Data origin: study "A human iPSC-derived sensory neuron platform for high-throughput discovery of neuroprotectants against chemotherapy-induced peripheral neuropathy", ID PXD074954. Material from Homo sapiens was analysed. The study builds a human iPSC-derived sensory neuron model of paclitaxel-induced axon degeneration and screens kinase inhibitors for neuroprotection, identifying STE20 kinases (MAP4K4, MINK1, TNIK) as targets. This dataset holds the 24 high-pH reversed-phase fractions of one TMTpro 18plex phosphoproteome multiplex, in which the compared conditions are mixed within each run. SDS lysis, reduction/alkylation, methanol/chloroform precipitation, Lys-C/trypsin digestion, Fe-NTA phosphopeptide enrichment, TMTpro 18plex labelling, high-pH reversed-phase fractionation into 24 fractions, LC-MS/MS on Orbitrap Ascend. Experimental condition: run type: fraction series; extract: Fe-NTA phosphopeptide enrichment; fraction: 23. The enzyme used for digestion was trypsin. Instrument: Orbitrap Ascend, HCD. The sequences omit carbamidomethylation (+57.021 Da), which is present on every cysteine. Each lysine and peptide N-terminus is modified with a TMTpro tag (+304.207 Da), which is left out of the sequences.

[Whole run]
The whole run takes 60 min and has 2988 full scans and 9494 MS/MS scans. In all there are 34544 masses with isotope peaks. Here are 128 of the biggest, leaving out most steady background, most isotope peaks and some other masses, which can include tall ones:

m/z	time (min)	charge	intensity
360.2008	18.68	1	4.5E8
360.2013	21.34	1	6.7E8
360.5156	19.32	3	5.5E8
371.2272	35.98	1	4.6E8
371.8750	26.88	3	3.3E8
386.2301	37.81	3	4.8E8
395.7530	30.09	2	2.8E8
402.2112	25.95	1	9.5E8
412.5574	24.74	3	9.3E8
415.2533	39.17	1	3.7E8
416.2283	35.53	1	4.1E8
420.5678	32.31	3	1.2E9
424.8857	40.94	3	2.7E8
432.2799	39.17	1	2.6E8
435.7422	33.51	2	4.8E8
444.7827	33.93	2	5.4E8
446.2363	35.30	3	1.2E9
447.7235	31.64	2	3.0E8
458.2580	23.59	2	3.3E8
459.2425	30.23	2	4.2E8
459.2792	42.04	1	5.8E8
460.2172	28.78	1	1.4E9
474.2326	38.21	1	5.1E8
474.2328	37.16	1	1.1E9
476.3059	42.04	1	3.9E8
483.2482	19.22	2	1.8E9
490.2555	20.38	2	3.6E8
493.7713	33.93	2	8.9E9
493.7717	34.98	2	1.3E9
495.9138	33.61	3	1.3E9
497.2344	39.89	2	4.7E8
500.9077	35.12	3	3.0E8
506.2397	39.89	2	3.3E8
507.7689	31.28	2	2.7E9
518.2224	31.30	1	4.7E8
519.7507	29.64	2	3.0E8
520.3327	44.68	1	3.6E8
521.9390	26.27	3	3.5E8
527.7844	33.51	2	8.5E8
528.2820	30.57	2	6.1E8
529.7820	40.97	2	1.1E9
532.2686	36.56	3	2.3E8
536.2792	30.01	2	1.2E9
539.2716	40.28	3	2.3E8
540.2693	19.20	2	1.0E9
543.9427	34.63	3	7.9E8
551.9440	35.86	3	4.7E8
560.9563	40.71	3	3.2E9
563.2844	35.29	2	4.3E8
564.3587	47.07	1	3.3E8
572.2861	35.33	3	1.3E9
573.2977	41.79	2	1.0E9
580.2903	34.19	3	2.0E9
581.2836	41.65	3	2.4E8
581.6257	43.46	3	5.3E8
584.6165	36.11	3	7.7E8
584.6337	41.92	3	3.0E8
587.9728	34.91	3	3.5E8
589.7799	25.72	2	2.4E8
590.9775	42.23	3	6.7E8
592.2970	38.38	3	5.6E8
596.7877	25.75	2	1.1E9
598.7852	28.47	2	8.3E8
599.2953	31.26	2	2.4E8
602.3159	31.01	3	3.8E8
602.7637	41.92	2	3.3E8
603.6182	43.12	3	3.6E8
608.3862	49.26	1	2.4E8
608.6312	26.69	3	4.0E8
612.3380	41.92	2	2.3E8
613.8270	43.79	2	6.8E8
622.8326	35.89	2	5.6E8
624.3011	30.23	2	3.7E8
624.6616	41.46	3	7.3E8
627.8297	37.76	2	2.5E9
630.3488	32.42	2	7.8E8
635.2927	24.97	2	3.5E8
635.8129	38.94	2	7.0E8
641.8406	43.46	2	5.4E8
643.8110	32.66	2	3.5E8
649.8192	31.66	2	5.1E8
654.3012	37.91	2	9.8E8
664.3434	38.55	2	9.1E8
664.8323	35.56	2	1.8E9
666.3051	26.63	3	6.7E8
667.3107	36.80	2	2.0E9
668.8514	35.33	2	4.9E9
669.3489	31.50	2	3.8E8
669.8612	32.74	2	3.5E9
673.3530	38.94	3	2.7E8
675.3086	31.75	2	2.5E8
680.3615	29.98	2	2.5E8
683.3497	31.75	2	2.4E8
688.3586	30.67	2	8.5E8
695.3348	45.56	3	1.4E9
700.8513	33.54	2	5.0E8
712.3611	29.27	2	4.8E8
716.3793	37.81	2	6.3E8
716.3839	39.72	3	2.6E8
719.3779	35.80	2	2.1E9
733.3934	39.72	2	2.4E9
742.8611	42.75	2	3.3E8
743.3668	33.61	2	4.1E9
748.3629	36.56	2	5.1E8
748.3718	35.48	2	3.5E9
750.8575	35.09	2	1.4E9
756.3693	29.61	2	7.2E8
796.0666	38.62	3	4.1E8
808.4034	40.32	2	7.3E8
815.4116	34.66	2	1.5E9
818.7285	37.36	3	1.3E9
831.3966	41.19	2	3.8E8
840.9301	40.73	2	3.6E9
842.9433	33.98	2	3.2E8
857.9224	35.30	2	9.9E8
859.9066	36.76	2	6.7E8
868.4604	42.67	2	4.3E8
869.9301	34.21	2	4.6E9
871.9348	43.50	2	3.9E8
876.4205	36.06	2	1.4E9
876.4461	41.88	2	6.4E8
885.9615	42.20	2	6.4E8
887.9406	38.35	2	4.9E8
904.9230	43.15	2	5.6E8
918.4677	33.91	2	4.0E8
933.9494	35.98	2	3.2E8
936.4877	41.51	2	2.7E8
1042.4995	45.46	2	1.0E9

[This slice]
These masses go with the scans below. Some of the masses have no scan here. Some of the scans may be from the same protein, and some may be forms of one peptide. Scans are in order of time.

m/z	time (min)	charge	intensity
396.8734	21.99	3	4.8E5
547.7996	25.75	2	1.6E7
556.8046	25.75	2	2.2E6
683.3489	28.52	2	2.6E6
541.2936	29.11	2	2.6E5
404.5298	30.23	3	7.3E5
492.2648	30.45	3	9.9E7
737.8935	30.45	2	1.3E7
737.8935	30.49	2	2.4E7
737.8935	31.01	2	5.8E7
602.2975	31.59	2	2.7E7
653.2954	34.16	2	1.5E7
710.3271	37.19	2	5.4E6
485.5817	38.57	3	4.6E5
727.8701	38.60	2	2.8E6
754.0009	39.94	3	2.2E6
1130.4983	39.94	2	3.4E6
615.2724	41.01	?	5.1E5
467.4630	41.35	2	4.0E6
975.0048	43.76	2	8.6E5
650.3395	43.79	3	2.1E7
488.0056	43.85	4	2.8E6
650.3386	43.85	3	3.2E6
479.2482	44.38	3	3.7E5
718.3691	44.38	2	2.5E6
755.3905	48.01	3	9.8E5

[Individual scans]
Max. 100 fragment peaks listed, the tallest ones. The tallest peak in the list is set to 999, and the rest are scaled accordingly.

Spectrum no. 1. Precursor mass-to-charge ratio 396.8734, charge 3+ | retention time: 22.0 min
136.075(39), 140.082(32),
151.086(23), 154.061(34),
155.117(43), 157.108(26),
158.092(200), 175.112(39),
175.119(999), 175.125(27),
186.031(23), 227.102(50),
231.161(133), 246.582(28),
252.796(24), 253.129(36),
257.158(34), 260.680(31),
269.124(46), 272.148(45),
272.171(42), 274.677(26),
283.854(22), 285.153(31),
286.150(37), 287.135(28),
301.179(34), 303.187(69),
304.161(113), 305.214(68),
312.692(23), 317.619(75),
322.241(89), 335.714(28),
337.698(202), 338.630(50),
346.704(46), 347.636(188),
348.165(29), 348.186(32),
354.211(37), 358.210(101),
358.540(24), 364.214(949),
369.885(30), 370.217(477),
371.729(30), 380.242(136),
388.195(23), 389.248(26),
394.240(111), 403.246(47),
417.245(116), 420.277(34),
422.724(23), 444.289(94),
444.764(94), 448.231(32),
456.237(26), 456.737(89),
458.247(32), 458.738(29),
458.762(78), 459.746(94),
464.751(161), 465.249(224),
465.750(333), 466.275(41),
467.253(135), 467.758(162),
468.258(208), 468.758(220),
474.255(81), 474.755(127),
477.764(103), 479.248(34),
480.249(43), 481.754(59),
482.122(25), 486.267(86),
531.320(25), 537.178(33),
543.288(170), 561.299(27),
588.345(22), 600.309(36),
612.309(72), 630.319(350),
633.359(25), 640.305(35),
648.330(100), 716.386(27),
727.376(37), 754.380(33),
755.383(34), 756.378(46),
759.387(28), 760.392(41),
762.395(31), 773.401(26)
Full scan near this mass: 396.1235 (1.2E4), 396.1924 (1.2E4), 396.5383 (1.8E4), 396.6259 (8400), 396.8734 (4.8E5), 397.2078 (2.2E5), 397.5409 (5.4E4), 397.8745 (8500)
Likeliest peptide: RSGS[+79.9663]LER (very high, 99%)
Protein: Microtubule cross-linking factor 2 (MTCL2, O94964) (or a close relative)
Assigned peaks: 157.108 -> y_1-H2O, 158.092 -> y_1-NH3, 175.119 -> y_1, 231.161 -> b_1^2+, 272.148 -> y_5-H3PO4^2+, 274.677 -> b_2^2+, 286.150 -> y_2-H2O, 287.135 -> y_2-NH3, 303.187 -> b_3^2+, 304.161 -> y_2, 305.214 -> cleaved tag, 337.698 -> b_4-H3PO4^2+, 364.214 -> precursor-H3PO4^3+, 394.240 -> b_5-H3PO4^2+, 417.245 -> y_3, 458.762 -> b_6-H3PO4^2+, 486.267 -> y_4-H3PO4, 531.320 -> b_2-NH3, 543.288 -> y_5-H3PO4, 588.345 -> b_3-NH3, 630.319 -> y_6-H3PO4

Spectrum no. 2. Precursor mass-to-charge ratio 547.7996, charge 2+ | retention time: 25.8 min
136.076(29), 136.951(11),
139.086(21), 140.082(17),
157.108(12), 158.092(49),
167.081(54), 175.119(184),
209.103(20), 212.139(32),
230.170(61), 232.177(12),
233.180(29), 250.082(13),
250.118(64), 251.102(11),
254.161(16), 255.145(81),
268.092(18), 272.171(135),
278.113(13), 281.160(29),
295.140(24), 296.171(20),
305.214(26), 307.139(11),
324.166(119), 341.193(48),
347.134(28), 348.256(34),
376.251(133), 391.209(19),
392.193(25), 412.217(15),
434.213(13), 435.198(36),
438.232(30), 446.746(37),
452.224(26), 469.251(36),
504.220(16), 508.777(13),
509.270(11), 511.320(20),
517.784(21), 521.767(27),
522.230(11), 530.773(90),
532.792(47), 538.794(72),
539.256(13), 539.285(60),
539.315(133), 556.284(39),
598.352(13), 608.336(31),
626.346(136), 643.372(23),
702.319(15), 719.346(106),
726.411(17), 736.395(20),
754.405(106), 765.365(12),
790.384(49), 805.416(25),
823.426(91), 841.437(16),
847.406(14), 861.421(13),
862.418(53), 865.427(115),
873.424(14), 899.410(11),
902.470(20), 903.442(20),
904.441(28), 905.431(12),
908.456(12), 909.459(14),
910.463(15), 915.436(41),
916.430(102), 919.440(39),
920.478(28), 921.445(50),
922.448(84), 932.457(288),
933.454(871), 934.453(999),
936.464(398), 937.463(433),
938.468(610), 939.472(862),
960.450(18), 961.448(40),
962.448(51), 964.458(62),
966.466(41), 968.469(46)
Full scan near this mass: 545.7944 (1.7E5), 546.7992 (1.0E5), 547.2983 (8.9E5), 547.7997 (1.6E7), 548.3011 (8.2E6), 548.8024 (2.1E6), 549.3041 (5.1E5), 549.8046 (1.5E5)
Likeliest peptide: AYSQS[-18.0106]PR (high, 90%)
Protein: USP6 N-terminal-like protein (USP6NL, Q92738)
Assigned peaks: 136.076 -> Y immonium, 157.108 -> y_1-H2O, 158.092 -> y_1-NH3, 175.119 -> y_1, 254.161 -> y_2-H2O, 255.145 -> y_2-NH3, 272.171 -> y_2, 295.140 -> int(QS[-18.0106]P), 305.214 -> cleaved tag, 324.166 -> y_3-NH3, 341.193 -> y_3, 348.256 -> a_1, 376.251 -> b_1, 452.224 -> y_4-NH3, 469.251 -> y_4, 511.320 -> a_2, 538.794 -> precursor-H2O^2+, 539.256 -> y_5-NH3, 539.285 -> precursor-NH3^2+, 539.315 -> b_2, 556.284 -> y_5, 598.352 -> a_3, 608.336 -> b_3-H2O, 626.346 -> b_3, 702.319 -> y_6-NH3, 719.346 -> y_6, 726.411 -> a_4, 736.395 -> b_4-H2O, 754.405 -> b_4, 805.416 -> b_5-H2O, 823.426 -> b_5, 902.470 -> b_6-H2O, 920.478 -> b_6

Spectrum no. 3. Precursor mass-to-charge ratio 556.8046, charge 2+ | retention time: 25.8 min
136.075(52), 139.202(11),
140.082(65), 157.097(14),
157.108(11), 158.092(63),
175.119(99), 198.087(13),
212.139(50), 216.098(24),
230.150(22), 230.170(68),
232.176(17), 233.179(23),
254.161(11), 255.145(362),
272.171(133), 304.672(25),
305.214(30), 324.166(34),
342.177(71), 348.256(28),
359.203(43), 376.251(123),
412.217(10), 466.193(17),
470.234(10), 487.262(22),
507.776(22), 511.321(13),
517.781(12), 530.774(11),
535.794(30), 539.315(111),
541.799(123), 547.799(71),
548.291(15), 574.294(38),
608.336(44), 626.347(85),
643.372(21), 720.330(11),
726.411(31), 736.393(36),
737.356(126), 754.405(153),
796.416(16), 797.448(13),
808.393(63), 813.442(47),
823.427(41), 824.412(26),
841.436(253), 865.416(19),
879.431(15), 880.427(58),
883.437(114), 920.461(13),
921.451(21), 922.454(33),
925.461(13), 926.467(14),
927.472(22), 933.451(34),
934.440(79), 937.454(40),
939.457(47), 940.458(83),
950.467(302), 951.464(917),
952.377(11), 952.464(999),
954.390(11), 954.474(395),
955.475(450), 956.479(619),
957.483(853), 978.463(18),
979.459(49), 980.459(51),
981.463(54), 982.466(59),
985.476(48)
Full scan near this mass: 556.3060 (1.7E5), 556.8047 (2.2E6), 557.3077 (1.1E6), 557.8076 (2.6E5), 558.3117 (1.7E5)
Compared with scan 2, this peptide measures about 18.01 Da heavier. Shared peaks include that scan's b_1, b_2, b_3, b_4, y_1 and y_2. Shifted by that mass: that scan's b_5 to 841.436, y_3 to 359.203, y_4 to 487.262, y_5 to 574.294, y_6 to 737.356.
Likeliest peptide: AYSQSPR (very high, 99%)
Protein: USP6 N-terminal-like protein (USP6NL, Q92738)
Assigned peaks: 136.075 -> Y immonium, 157.108 -> y_1-H2O, 158.092 -> y_1-NH3, 175.119 -> y_1, 254.161 -> y_2-H2O, 255.145 -> y_2-NH3, 272.171 -> y_2, 305.214 -> cleaved tag, 342.177 -> y_3-NH3, 348.256 -> a_1, 359.203 -> y_3, 376.251 -> b_1, 466.193 -> int(YSQS), 470.234 -> y_4-NH3, 487.262 -> y_4, 511.321 -> a_2, 539.315 -> b_2, 547.799 -> precursor-H2O^2+, 548.291 -> precursor-NH3^2+, 574.294 -> y_5, 608.336 -> b_3-H2O, 626.347 -> b_3, 720.330 -> y_6-NH3, 726.411 -> a_4, 736.393 -> b_4-H2O, 737.356 -> y_6, 754.405 -> b_4, 813.442 -> a_5, 823.427 -> b_5-H2O, 824.412 -> b_5-NH3, 841.436 -> b_5

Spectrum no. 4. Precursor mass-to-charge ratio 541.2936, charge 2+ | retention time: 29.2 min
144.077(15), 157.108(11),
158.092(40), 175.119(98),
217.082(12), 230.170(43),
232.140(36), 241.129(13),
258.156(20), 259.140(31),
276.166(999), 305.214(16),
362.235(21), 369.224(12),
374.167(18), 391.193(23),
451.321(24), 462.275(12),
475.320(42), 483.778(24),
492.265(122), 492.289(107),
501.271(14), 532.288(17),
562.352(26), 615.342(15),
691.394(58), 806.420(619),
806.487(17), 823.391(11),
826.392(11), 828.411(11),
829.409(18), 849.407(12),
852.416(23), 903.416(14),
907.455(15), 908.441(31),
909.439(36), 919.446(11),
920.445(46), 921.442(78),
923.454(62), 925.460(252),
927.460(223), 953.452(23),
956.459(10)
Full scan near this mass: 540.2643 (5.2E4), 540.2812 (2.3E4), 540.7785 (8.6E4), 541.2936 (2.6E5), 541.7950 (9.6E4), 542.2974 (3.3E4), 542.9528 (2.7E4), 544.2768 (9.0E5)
Likeliest peptide: GLSEDTR (very high, 99%)
Protein: PHD finger protein 6 (PHF6, Q8IWS0)
Assigned peaks: 157.108 -> y_1-H2O, 158.092 -> y_1-NH3, 175.119 -> y_1, 217.082 -> int(SE), 258.156 -> y_2-H2O, 259.140 -> y_2-NH3, 276.166 -> y_2, 305.214 -> cleaved tag, 362.235 -> b_1, 374.167 -> y_3-NH3, 391.193 -> y_3, 475.320 -> b_2, 532.288 -> precursor-H2O^2+, 562.352 -> b_3, 691.394 -> b_4, 806.420 -> b_5

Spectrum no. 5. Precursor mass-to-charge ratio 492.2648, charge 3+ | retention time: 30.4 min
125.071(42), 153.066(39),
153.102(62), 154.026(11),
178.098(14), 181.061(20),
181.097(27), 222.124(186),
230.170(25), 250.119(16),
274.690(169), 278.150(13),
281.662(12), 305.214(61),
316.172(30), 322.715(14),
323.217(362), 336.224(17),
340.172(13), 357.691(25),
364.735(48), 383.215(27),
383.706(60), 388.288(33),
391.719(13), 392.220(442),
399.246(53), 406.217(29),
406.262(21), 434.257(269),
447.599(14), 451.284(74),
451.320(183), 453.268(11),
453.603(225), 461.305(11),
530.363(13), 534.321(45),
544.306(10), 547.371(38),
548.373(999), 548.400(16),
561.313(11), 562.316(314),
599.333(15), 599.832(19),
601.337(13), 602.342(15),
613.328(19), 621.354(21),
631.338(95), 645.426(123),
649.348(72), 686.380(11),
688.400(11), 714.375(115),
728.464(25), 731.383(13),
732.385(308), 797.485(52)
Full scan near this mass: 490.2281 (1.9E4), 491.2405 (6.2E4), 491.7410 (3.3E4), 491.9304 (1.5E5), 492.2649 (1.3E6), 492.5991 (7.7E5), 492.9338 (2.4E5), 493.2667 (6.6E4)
Likeliest peptide: EQST[+79.9663]PPK (high, 95%)
Protein: La-related protein 4B (LARP4B, Q92615)
Assigned peaks: 274.690 -> y_2^2+, 305.214 -> cleaved tag, 323.217 -> y_3^2+, 364.735 -> y_4-H3PO4^2+, 406.262 -> a_1, 434.257 -> b_1, 451.320 -> y_1, 530.363 -> y_2-H2O, 534.321 -> a_2, 544.306 -> b_2-H2O, 548.373 -> y_2, 562.316 -> b_2, 621.354 -> a_3, 631.338 -> b_3-H2O, 645.426 -> y_3, 649.348 -> b_3, 728.464 -> y_4-H3PO4, 732.385 -> b_4-H3PO4

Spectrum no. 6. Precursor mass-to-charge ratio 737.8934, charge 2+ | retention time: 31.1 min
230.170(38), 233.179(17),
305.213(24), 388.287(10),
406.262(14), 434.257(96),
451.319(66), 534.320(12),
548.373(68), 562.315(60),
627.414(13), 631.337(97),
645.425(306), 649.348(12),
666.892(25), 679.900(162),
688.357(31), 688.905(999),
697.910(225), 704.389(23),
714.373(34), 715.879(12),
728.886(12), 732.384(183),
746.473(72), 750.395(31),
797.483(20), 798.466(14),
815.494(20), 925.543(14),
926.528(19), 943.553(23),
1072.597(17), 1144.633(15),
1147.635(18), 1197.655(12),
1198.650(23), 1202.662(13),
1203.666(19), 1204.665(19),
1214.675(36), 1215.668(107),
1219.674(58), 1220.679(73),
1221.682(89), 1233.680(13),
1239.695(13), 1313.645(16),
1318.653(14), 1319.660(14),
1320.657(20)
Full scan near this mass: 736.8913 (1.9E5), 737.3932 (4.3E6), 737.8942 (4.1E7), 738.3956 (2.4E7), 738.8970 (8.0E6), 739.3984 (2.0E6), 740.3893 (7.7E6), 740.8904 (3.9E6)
The same neutral mass as scan 5, in a different charge state. A modification may sit on another residue here, which would move the fragments between the two sites. The peaks in common include that scan's b_1, b_2, y_1, y_2 and y_3.
Likeliest peptide: EQS[+79.9663]TPPK (low, 55%); alternatively EQST[+79.9663]PPK (low, 45%)
Protein: La-related protein 4B (LARP4B, Q92615)
Assigned peaks (best match): 305.213 -> cleaved tag, 406.262 -> a_1, 434.257 -> b_1, 451.319 -> y_1, 534.320 -> a_2, 548.373 -> y_2, 562.315 -> b_2, 627.414 -> y_3-H2O, 631.337 -> b_3-H3PO4, 645.425 -> y_3, 688.905 -> precursor-H3PO4^2+, 728.886 -> precursor-H2O^2+, 732.384 -> b_4-H3PO4, 746.473 -> y_4, 815.494 -> y_5-H3PO4, 943.553 -> y_6-H3PO4

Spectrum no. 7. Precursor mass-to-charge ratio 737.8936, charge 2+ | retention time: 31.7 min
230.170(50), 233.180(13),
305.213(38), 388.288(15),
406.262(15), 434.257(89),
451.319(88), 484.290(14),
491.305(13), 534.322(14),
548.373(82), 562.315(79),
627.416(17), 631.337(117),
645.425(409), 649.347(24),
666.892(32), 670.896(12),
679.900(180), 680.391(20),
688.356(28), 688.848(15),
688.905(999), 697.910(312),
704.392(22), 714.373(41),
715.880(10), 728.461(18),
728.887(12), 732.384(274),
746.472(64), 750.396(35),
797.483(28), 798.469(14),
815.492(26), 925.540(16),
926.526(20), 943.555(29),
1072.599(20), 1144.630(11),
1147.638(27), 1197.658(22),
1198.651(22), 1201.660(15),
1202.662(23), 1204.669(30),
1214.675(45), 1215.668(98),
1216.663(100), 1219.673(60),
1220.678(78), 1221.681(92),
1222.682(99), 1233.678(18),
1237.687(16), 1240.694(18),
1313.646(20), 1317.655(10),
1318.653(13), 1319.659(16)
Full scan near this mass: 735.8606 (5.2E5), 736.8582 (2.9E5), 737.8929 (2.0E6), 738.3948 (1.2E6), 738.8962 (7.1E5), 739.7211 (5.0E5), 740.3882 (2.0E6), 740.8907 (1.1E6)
Same neutral mass as scan 5, in a different charge state. The peaks in common include scan 5's b_1, b_2, b_3, y_1, y_2 and y_3.
Likeliest peptide: EQST[+79.9663]PPK (low, 55%); alternatively EQS[+79.9663]TPPK (low, 40%)
Protein: La-related protein 4B (LARP4B, Q92615)
Assigned peaks (best match): 305.213 -> cleaved tag, 406.262 -> a_1, 434.257 -> b_1, 451.319 -> y_1, 534.322 -> a_2, 548.373 -> y_2, 562.315 -> b_2, 627.416 -> y_3-H2O, 631.337 -> b_3-H2O, 645.425 -> y_3, 649.347 -> b_3, 688.905 -> precursor-H3PO4^2+, 728.461 -> y_4-H3PO4, 728.887 -> precursor-H2O^2+, 732.384 -> b_4-H3PO4, 815.492 -> y_5-H3PO4, 943.555 -> y_6-H3PO4

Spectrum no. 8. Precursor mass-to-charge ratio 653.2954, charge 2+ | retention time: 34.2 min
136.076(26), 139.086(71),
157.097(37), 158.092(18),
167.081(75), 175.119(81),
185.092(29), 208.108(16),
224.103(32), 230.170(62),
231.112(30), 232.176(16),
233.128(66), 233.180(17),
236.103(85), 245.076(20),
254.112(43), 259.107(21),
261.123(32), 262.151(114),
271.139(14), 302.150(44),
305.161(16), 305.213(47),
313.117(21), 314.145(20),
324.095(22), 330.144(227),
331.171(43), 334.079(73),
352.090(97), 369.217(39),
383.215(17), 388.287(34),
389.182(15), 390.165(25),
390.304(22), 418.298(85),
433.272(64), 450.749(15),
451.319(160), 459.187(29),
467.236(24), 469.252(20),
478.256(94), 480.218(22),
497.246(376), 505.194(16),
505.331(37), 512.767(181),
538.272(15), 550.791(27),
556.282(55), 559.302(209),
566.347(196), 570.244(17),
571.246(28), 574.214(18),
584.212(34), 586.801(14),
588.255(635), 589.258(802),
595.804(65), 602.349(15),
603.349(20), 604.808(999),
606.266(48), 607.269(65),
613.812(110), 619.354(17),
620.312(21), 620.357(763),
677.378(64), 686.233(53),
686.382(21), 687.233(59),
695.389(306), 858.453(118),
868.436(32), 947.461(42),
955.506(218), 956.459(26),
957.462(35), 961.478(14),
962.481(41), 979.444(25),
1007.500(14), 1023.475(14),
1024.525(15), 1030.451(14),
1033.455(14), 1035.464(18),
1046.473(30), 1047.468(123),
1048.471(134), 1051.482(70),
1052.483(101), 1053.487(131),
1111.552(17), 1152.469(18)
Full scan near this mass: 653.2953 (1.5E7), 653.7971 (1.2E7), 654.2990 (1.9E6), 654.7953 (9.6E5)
Likeliest peptide: LSDPCS[+79.9663]SR (high, 95%)
Protein: NK-tumor recognition protein (NKTR, P30414)
Assigned peaks: 158.092 -> y_1-NH3, 175.119 -> y_1, 262.151 -> y_2, 305.213 -> cleaved tag, 331.171 -> y_3-H3PO4, 390.304 -> a_1, 418.298 -> b_1, 505.331 -> b_2, 588.255 -> y_5-H3PO4, 602.349 -> b_3-H2O, 620.357 -> b_3, 686.233 -> y_5

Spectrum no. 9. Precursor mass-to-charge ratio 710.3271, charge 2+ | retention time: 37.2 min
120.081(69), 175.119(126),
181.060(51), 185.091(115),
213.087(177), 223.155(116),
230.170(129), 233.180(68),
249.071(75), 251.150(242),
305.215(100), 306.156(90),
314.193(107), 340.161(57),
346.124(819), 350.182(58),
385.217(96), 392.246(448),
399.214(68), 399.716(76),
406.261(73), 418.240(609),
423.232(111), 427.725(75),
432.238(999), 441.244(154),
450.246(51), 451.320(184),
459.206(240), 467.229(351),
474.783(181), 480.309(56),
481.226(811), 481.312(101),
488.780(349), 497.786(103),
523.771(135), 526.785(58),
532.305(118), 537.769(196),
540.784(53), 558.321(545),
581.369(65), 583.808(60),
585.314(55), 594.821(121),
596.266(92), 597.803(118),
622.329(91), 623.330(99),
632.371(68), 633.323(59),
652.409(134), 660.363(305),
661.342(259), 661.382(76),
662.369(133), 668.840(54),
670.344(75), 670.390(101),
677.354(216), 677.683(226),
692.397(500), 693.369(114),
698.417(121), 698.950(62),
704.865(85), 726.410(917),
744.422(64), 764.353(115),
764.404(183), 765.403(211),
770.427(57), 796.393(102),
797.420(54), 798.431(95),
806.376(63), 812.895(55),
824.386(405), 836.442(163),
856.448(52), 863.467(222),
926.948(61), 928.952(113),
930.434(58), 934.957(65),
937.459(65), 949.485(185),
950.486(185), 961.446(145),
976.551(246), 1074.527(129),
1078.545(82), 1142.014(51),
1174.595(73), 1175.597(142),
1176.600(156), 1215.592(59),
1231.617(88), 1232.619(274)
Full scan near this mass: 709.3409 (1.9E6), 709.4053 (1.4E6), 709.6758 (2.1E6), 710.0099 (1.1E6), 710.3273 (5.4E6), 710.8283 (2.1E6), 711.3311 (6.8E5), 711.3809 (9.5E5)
Likeliest peptide: SPS[+79.9663]PAHLPDD (very high, 99%)
Protein: La-related protein 4B (LARP4B, Q92615)
Assigned peaks: 185.091 -> int(PD-CO), 213.087 -> int(PD), 223.155 -> int(HL-CO), 249.071 -> y_2, 251.150 -> int(HL), 305.215 -> cleaved tag, 306.156 -> int(PAH), 346.124 -> y_3, 392.246 -> b_1, 432.238 -> b_6-H3PO4^2+, 459.206 -> y_4, 481.226 -> b_6^2+, 488.780 -> b_7-H3PO4^2+, 537.769 -> b_7^2+, 558.321 -> b_3-H3PO4, 594.821 -> b_9-H3PO4^2+, 596.266 -> y_5, 661.342 -> precursor-H3PO4^2+, 726.410 -> b_5-H3PO4, 764.353 -> y_7, 796.393 -> a_5, 806.376 -> b_5-H2O, 824.386 -> b_5, 863.467 -> b_6-H3PO4, 930.434 -> y_9-H3PO4, 961.446 -> b_6, 976.551 -> b_7-H3PO4, 1074.527 -> b_7

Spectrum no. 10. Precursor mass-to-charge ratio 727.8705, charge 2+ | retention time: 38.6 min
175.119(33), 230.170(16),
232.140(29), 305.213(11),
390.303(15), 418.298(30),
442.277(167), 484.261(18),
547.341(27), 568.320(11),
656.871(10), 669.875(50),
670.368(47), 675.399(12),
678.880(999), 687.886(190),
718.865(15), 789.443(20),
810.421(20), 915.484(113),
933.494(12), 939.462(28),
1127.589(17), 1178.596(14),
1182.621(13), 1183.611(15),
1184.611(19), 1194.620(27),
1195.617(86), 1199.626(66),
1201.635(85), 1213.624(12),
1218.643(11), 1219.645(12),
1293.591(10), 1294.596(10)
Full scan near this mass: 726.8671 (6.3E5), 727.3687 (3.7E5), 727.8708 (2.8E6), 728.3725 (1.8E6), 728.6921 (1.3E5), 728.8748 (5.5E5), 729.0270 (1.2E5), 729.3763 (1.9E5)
Likeliest peptide: LEQNGS[+79.9663]PLGR (very high, 99%)
Protein: DNA-binding protein SATB1 (SATB1, Q01826)
Assigned peaks: 175.119 -> y_1, 232.140 -> y_2, 305.213 -> cleaved tag, 390.303 -> a_1, 418.298 -> b_1, 442.277 -> y_4, 547.341 -> b_2, 568.320 -> y_6-H3PO4, 675.399 -> b_3, 678.880 -> precursor-H3PO4^2+, 718.865 -> precursor-H2O^2+, 789.443 -> b_4, 810.421 -> y_8-H3PO4, 915.484 -> b_6-H3PO4, 939.462 -> y_9-H3PO4

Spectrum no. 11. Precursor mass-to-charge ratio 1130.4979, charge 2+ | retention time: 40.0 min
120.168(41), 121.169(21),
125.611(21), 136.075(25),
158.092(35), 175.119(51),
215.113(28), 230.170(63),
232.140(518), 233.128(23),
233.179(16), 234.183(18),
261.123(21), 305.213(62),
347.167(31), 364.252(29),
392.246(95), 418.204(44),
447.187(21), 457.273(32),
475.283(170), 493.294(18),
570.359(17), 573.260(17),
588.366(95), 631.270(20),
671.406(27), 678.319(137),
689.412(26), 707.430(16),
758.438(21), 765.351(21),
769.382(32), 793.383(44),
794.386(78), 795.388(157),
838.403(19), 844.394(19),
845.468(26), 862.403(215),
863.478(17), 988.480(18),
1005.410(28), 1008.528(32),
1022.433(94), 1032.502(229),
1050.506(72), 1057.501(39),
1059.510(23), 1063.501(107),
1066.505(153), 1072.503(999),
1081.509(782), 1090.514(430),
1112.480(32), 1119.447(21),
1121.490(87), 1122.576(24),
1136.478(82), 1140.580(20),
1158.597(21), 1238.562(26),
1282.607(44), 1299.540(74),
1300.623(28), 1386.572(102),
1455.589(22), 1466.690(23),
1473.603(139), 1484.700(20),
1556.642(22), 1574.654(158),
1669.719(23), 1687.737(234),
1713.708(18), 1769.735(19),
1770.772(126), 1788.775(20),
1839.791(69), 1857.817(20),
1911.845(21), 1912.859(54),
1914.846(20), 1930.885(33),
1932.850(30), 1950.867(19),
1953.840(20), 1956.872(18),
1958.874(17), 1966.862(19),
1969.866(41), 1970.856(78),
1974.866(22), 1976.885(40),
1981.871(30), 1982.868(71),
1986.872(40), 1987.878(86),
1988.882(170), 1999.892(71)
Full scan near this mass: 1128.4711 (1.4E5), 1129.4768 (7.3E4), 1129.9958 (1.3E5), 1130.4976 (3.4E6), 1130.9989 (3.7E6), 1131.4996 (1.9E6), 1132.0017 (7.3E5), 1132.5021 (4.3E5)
Likeliest peptide: ST[+79.9663]LTSSYNCPSPYADGR (high, 95%)
Protein: Cadherin EGF LAG seven-pass G-type receptor 2 (CELSR2, Q9HCU4)
Assigned peaks: 136.075 -> Y immonium, 158.092 -> y_1-NH3, 175.119 -> y_1, 215.113 -> y_2-NH3, 232.140 -> y_2, 233.128 -> int(PY-CO), 261.123 -> int(PY), 305.213 -> cleaved tag, 347.167 -> y_3, 364.252 -> a_1, 392.246 -> b_1, 418.204 -> y_4, 447.187 -> int(PYAD), 475.283 -> b_2-H3PO4, 573.260 -> b_2, 588.366 -> b_3-H3PO4, 631.270 -> int(PSPYAD), 678.319 -> y_6, 689.412 -> b_4-H3PO4, 765.351 -> y_7, 769.382 -> b_4-H2O, 844.394 -> y_8-H2O, 862.403 -> y_8, 863.478 -> b_6-H3PO4, 1005.410 -> y_9-NH3, 1022.433 -> y_9, 1081.509 -> precursor-H3PO4^2+, 1119.447 -> y_10-NH3, 1121.490 -> precursor-H2O^2+, 1136.478 -> y_10, 1140.580 -> b_8-H3PO4, 1238.562 -> b_8, 1299.540 -> y_11, 1300.623 -> b_9-H3PO4, 1386.572 -> y_12, 1455.589 -> y_13-H2O, 1473.603 -> y_13, 1484.700 -> b_11-H3PO4, 1556.642 -> y_14-H2O, 1574.654 -> y_14, 1669.719 -> y_15-H2O, 1687.737 -> y_15, 1770.772 -> y_16-H3PO4, 1930.885 -> b_15-H3PO4

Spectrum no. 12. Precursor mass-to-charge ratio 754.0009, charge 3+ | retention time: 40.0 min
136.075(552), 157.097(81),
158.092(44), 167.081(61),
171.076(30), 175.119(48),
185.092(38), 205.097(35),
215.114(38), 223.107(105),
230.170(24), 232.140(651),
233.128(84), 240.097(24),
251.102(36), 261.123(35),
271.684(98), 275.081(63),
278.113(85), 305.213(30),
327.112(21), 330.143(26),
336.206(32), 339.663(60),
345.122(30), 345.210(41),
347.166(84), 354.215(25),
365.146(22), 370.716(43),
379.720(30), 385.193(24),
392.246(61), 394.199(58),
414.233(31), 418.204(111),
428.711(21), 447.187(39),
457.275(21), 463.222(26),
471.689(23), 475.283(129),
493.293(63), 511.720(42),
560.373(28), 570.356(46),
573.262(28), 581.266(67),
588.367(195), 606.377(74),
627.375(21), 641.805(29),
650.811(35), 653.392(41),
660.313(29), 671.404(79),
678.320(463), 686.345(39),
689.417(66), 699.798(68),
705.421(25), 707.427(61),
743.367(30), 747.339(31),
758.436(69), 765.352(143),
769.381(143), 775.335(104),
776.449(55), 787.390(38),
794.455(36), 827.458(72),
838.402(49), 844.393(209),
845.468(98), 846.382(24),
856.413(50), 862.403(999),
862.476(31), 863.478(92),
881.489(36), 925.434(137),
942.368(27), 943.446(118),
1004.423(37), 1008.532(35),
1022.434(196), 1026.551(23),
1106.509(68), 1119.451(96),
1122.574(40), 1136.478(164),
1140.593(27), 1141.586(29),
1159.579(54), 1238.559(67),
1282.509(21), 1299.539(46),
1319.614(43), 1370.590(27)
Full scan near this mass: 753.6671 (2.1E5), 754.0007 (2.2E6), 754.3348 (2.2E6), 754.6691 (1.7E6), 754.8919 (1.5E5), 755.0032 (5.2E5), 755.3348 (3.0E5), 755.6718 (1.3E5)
Same neutral mass as scan 11, at another charge and at about the same time. The peaks in common include scan 11's y_3, y_4, y_6, y_7, y_8, y_9, y_10 and y_11.
Likeliest peptide: ST[+79.9663]LTSSYNCPSPYADGR (high, 85%); alternatively STLT[+79.9663]SSYNCPSPYADGR (very low, 5%)
Protein: Cadherin EGF LAG seven-pass G-type receptor 2 (CELSR2, Q9HCU4)
Assigned peaks (best match): 136.075 -> Y immonium, 157.097 -> int(PS-CO), 158.092 -> y_1-NH3, 167.081 -> int(PS-H2O), 175.119 -> y_1, 185.092 -> int(PS), 215.114 -> y_2-NH3, 223.107 -> int(SY-CO), 232.140 -> y_2, 233.128 -> int(PY-CO), 251.102 -> int(SY), 261.123 -> int(PY), 275.081 -> int(NC), 278.113 -> int(YN), 305.213 -> cleaved tag, 327.112 -> int(CPS-H2O), 330.143 -> y_3-NH3, 339.663 -> y_6^2+, 345.122 -> int(CPS), 347.166 -> y_3, 365.146 -> int(SYN), 392.246 -> b_1, 418.204 -> y_4, 447.187 -> int(PYAD), 475.283 -> b_2-H3PO4, 511.720 -> y_9^2+, 573.262 -> b_2, 581.266 -> y_5, 588.367 -> b_3-H3PO4, 660.313 -> y_6-H2O, 678.320 -> y_6, 686.345 -> b_3, 689.417 -> b_4-H3PO4, 747.339 -> y_7-H2O, 765.352 -> y_7, 769.381 -> b_4-H2O, 776.449 -> b_5-H3PO4, 787.390 -> b_4, 844.393 -> y_8-H2O, 856.413 -> b_5-H2O, 862.403 -> y_8, 863.478 -> b_6-H3PO4, 943.446 -> b_6-H2O, 1004.423 -> y_9-H2O, 1022.434 -> y_9, 1106.509 -> b_7-H2O, 1119.451 -> y_10-NH3, 1136.478 -> y_10, 1140.593 -> b_8-H3PO4, 1141.586 -> b_8-H3PO4 M+1, 1238.559 -> b_8, 1282.509 -> y_11-NH3, 1299.539 -> y_11

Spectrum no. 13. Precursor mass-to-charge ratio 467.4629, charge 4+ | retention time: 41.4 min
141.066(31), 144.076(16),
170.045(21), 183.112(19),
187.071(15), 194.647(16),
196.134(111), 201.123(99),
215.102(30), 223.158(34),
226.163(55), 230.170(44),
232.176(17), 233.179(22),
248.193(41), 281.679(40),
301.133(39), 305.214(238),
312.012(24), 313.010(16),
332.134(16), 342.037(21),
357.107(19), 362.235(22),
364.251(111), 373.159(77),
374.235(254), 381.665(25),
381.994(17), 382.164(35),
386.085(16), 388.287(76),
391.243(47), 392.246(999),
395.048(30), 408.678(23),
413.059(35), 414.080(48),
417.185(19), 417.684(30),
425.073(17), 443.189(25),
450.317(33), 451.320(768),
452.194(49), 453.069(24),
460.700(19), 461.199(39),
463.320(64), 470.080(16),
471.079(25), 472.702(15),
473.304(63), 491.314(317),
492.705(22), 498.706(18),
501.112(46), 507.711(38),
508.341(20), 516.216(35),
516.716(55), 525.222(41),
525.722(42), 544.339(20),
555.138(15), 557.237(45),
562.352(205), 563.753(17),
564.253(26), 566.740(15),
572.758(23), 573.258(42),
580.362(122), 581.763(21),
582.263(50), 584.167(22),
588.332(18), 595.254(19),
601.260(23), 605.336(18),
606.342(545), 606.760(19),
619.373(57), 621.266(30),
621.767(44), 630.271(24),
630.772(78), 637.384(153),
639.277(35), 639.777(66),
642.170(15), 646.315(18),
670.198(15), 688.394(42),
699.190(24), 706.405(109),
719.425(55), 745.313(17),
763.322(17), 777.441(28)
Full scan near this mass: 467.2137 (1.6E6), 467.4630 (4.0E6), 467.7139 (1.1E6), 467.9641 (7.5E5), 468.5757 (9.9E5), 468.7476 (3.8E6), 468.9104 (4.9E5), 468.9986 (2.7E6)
Likeliest peptide: none found

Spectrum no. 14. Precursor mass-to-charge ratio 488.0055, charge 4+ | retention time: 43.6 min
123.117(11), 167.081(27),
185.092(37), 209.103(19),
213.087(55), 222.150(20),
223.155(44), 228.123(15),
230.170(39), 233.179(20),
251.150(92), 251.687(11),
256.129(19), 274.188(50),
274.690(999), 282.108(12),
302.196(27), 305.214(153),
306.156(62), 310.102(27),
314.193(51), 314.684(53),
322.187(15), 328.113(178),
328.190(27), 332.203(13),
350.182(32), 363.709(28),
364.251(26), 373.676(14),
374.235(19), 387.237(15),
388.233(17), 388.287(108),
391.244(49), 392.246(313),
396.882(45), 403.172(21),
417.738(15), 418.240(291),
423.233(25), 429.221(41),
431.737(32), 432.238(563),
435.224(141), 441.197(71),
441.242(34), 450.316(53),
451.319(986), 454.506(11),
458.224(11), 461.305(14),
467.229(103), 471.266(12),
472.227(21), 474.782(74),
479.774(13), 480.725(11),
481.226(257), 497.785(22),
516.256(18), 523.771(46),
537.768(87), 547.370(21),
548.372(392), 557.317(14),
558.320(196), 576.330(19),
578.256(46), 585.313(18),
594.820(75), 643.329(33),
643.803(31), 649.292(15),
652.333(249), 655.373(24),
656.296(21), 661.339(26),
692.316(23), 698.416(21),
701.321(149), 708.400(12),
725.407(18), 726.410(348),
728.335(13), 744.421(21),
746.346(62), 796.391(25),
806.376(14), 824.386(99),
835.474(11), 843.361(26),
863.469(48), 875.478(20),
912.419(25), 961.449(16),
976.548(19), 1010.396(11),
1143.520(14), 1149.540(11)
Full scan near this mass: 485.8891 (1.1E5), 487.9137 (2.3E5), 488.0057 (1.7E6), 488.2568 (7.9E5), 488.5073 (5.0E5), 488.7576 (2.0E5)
Against scan 9, this peptide measures about 529.35 Da heavier. Shared peaks include scan 9's b_1, b_5, b_6, b_6^2+ and b_7^2+. Shifted by that mass: scan 9's y_3 to 875.478 (y_5 here).
Likeliest peptide: SPS[+79.9663]PAHLPDDPK (very high, 98%)
Protein: La-related protein 4B (LARP4B, Q92615)
Assigned peaks: 185.092 -> int(PD-CO), 209.103 -> int(AH), 213.087 -> int(PD), 223.155 -> int(HL-CO), 251.150 -> int(HL), 274.690 -> y_2^2+, 305.214 -> cleaved tag, 306.156 -> int(PAH), 322.187 -> int(AHL), 328.113 -> int(PDD), 332.203 -> y_3^2+, 364.251 -> a_1, 392.246 -> b_1, 432.238 -> b_6-H3PO4^2+, 441.197 -> int(LPDD), 451.319 -> y_1, 461.305 -> a_2, 481.226 -> b_6^2+, 537.768 -> b_7^2+, 548.372 -> y_2, 558.320 -> b_3-H3PO4, 594.820 -> b_9-H3PO4^2+, 643.803 -> b_9^2+, 652.333 -> b_10-H3PO4^2+, 655.373 -> b_4-H3PO4, 656.296 -> b_3, 692.316 -> b_10-H2O^2+, 701.321 -> b_10^2+, 726.410 -> b_5-H3PO4, 796.391 -> a_5, 806.376 -> b_5-H2O, 824.386 -> b_5, 863.469 -> b_6-H3PO4, 875.478 -> y_5, 961.449 -> b_6, 976.548 -> b_7-H3PO4

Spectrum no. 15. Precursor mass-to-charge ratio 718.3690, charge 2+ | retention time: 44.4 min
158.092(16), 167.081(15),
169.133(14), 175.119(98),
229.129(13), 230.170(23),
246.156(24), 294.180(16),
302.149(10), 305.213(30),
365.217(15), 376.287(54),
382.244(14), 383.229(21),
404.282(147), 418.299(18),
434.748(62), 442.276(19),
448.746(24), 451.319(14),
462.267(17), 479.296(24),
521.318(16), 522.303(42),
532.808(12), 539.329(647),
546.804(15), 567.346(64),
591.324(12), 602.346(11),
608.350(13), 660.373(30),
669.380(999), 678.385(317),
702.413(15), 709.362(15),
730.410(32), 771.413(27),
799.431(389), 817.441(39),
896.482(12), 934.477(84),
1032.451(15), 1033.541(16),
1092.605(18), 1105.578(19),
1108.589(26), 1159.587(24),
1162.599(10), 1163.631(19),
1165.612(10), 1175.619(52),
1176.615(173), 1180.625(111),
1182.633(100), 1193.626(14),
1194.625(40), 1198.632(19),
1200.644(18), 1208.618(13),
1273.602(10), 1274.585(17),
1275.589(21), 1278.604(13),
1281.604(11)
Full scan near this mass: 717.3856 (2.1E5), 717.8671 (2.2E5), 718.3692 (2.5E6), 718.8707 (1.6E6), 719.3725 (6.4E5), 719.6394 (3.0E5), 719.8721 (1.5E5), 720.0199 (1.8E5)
Likeliest peptide: VYYS[+79.9663]PPVAR (very high, 99%)
Protein: Microtubule cross-linking factor 2 (MTCL2, O94964)
Assigned peaks: 158.092 -> y_1-NH3, 175.119 -> y_1, 229.129 -> y_2-NH3, 246.156 -> y_2, 294.180 -> int(PPV), 305.213 -> cleaved tag, 365.217 -> int(PPVA), 376.287 -> a_1, 404.282 -> b_1, 442.276 -> y_4, 522.303 -> y_5-NH3, 539.329 -> y_5, 567.346 -> b_2, 608.350 -> y_6-H3PO4, 669.380 -> precursor-H3PO4^2+, 702.413 -> a_3, 709.362 -> precursor-H2O^2+, 730.410 -> b_3, 771.413 -> y_7-H3PO4, 799.431 -> b_4-H3PO4, 896.482 -> b_5-H3PO4, 934.477 -> y_8-H3PO4, 1032.451 -> y_8, 1092.605 -> b_7-H3PO4, 1163.631 -> b_8-H3PO4

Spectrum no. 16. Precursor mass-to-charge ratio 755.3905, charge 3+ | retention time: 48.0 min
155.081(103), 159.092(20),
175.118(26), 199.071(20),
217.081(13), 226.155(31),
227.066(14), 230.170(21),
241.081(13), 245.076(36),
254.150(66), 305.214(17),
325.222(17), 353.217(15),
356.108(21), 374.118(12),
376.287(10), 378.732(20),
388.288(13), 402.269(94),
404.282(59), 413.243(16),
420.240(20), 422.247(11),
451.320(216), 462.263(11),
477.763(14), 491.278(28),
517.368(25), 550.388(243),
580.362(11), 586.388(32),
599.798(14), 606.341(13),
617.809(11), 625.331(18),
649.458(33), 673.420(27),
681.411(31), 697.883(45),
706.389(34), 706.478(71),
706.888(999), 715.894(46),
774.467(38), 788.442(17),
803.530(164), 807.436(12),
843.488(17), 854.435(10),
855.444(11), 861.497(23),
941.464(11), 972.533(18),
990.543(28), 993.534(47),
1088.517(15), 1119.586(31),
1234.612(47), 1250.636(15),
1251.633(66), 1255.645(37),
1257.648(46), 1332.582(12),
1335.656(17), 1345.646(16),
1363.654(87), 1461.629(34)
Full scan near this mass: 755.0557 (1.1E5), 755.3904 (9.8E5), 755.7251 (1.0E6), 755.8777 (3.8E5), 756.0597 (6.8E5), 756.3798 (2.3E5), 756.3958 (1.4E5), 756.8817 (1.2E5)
Likeliest peptide: VLS[+79.9663]STSEEDEPGVVK (moderate, 75%); alternatively VLSS[+79.9663]TSEEDEPGVVK (very low, 20%)
Protein: Nuclear receptor coactivator 7 (NCOA7, Q8NI08)
Assigned peaks (best match): 254.150 -> int(PGV), 305.214 -> cleaved tag, 353.217 -> int(PGVV), 356.108 -> int(EED-H2O), 374.118 -> int(EED), 376.287 -> a_1, 402.269 -> y_5^2+, 404.282 -> b_1, 451.320 -> y_1, 517.368 -> b_2, 550.388 -> y_2, 586.388 -> b_3-H3PO4, 649.458 -> y_3, 673.420 -> b_4-H3PO4, 706.478 -> y_4, 774.467 -> b_5-H3PO4, 803.530 -> y_5, 854.435 -> b_5-H2O, 861.497 -> b_6-H3PO4, 941.464 -> b_6-H2O, 990.543 -> b_7-H3PO4, 1088.517 -> b_7, 1119.586 -> b_8-H3PO4, 1234.612 -> b_9-H3PO4, 1332.582 -> b_9, 1363.654 -> b_10-H3PO4, 1461.629 -> b_10

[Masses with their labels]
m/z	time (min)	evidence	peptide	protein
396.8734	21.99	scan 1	RSGS[+79.9663]LER	MTCL2 (or a close relative)
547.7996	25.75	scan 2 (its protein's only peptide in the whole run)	AYSQS[-18.0106]PR	USP6NL (rests on one peptide)
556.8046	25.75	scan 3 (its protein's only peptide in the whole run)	AYSQSPR	USP6NL (rests on one peptide)
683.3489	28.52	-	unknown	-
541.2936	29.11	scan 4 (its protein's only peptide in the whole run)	GLSEDTR	PHF6 (rests on one peptide)
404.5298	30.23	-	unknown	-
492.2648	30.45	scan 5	EQST[+79.9663]PPK	LARP4B
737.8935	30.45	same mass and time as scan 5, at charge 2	EQST[+79.9663]PPK	LARP4B
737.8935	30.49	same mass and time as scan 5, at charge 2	EQST[+79.9663]PPK	LARP4B
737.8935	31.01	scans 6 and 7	EQST[+79.9663]PPK (site uncertain)	LARP4B
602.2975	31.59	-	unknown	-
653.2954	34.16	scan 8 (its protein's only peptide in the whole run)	LSDPCS[+79.9663]SR	NKTR (rests on one peptide)
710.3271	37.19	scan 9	SPS[+79.9663]PAHLPDD	LARP4B
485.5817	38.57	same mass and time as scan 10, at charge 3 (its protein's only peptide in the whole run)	LEQNGS[+79.9663]PLGR	SATB1 (rests on one peptide)
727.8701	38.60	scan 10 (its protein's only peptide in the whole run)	LEQNGS[+79.9663]PLGR	SATB1 (rests on one peptide)
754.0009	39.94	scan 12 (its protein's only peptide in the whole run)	ST[+79.9663]LTSSYNCPSPYADGR (site uncertain)	CELSR2 (rests on one peptide)
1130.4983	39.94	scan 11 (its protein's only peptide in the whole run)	ST[+79.9663]LTSSYNCPSPYADGR	CELSR2 (rests on one peptide)
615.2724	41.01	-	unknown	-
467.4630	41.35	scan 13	unknown	-
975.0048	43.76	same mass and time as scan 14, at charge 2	SPS[+79.9663]PAHLPDDPK	LARP4B
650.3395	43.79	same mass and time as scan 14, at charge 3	SPS[+79.9663]PAHLPDDPK	LARP4B
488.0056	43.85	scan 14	SPS[+79.9663]PAHLPDDPK	LARP4B
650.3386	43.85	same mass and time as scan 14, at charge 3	SPS[+79.9663]PAHLPDDPK	LARP4B
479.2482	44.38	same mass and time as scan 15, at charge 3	VYYS[+79.9663]PPVAR	MTCL2
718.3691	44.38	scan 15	VYYS[+79.9663]PPVAR	MTCL2
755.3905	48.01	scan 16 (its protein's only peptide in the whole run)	VLS[+79.9663]STSEEDEPGVVK (site uncertain)	NCOA7 (rests on one peptide)

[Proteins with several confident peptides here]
- Scans 1 and 15: 2 peptides of Microtubule cross-linking factor 2 (MTCL2, O94964). These scans cover residues 1252-1260 and 1357-1363 of its 1661 residues. 1 of the peptides could also come from a close relative.
- Scans 5, 6, 7, 9 and 14: 3 peptides of La-related protein 4B (LARP4B, Q92615). These scans cover residues 599-610 and 729-735 of its 738 residues.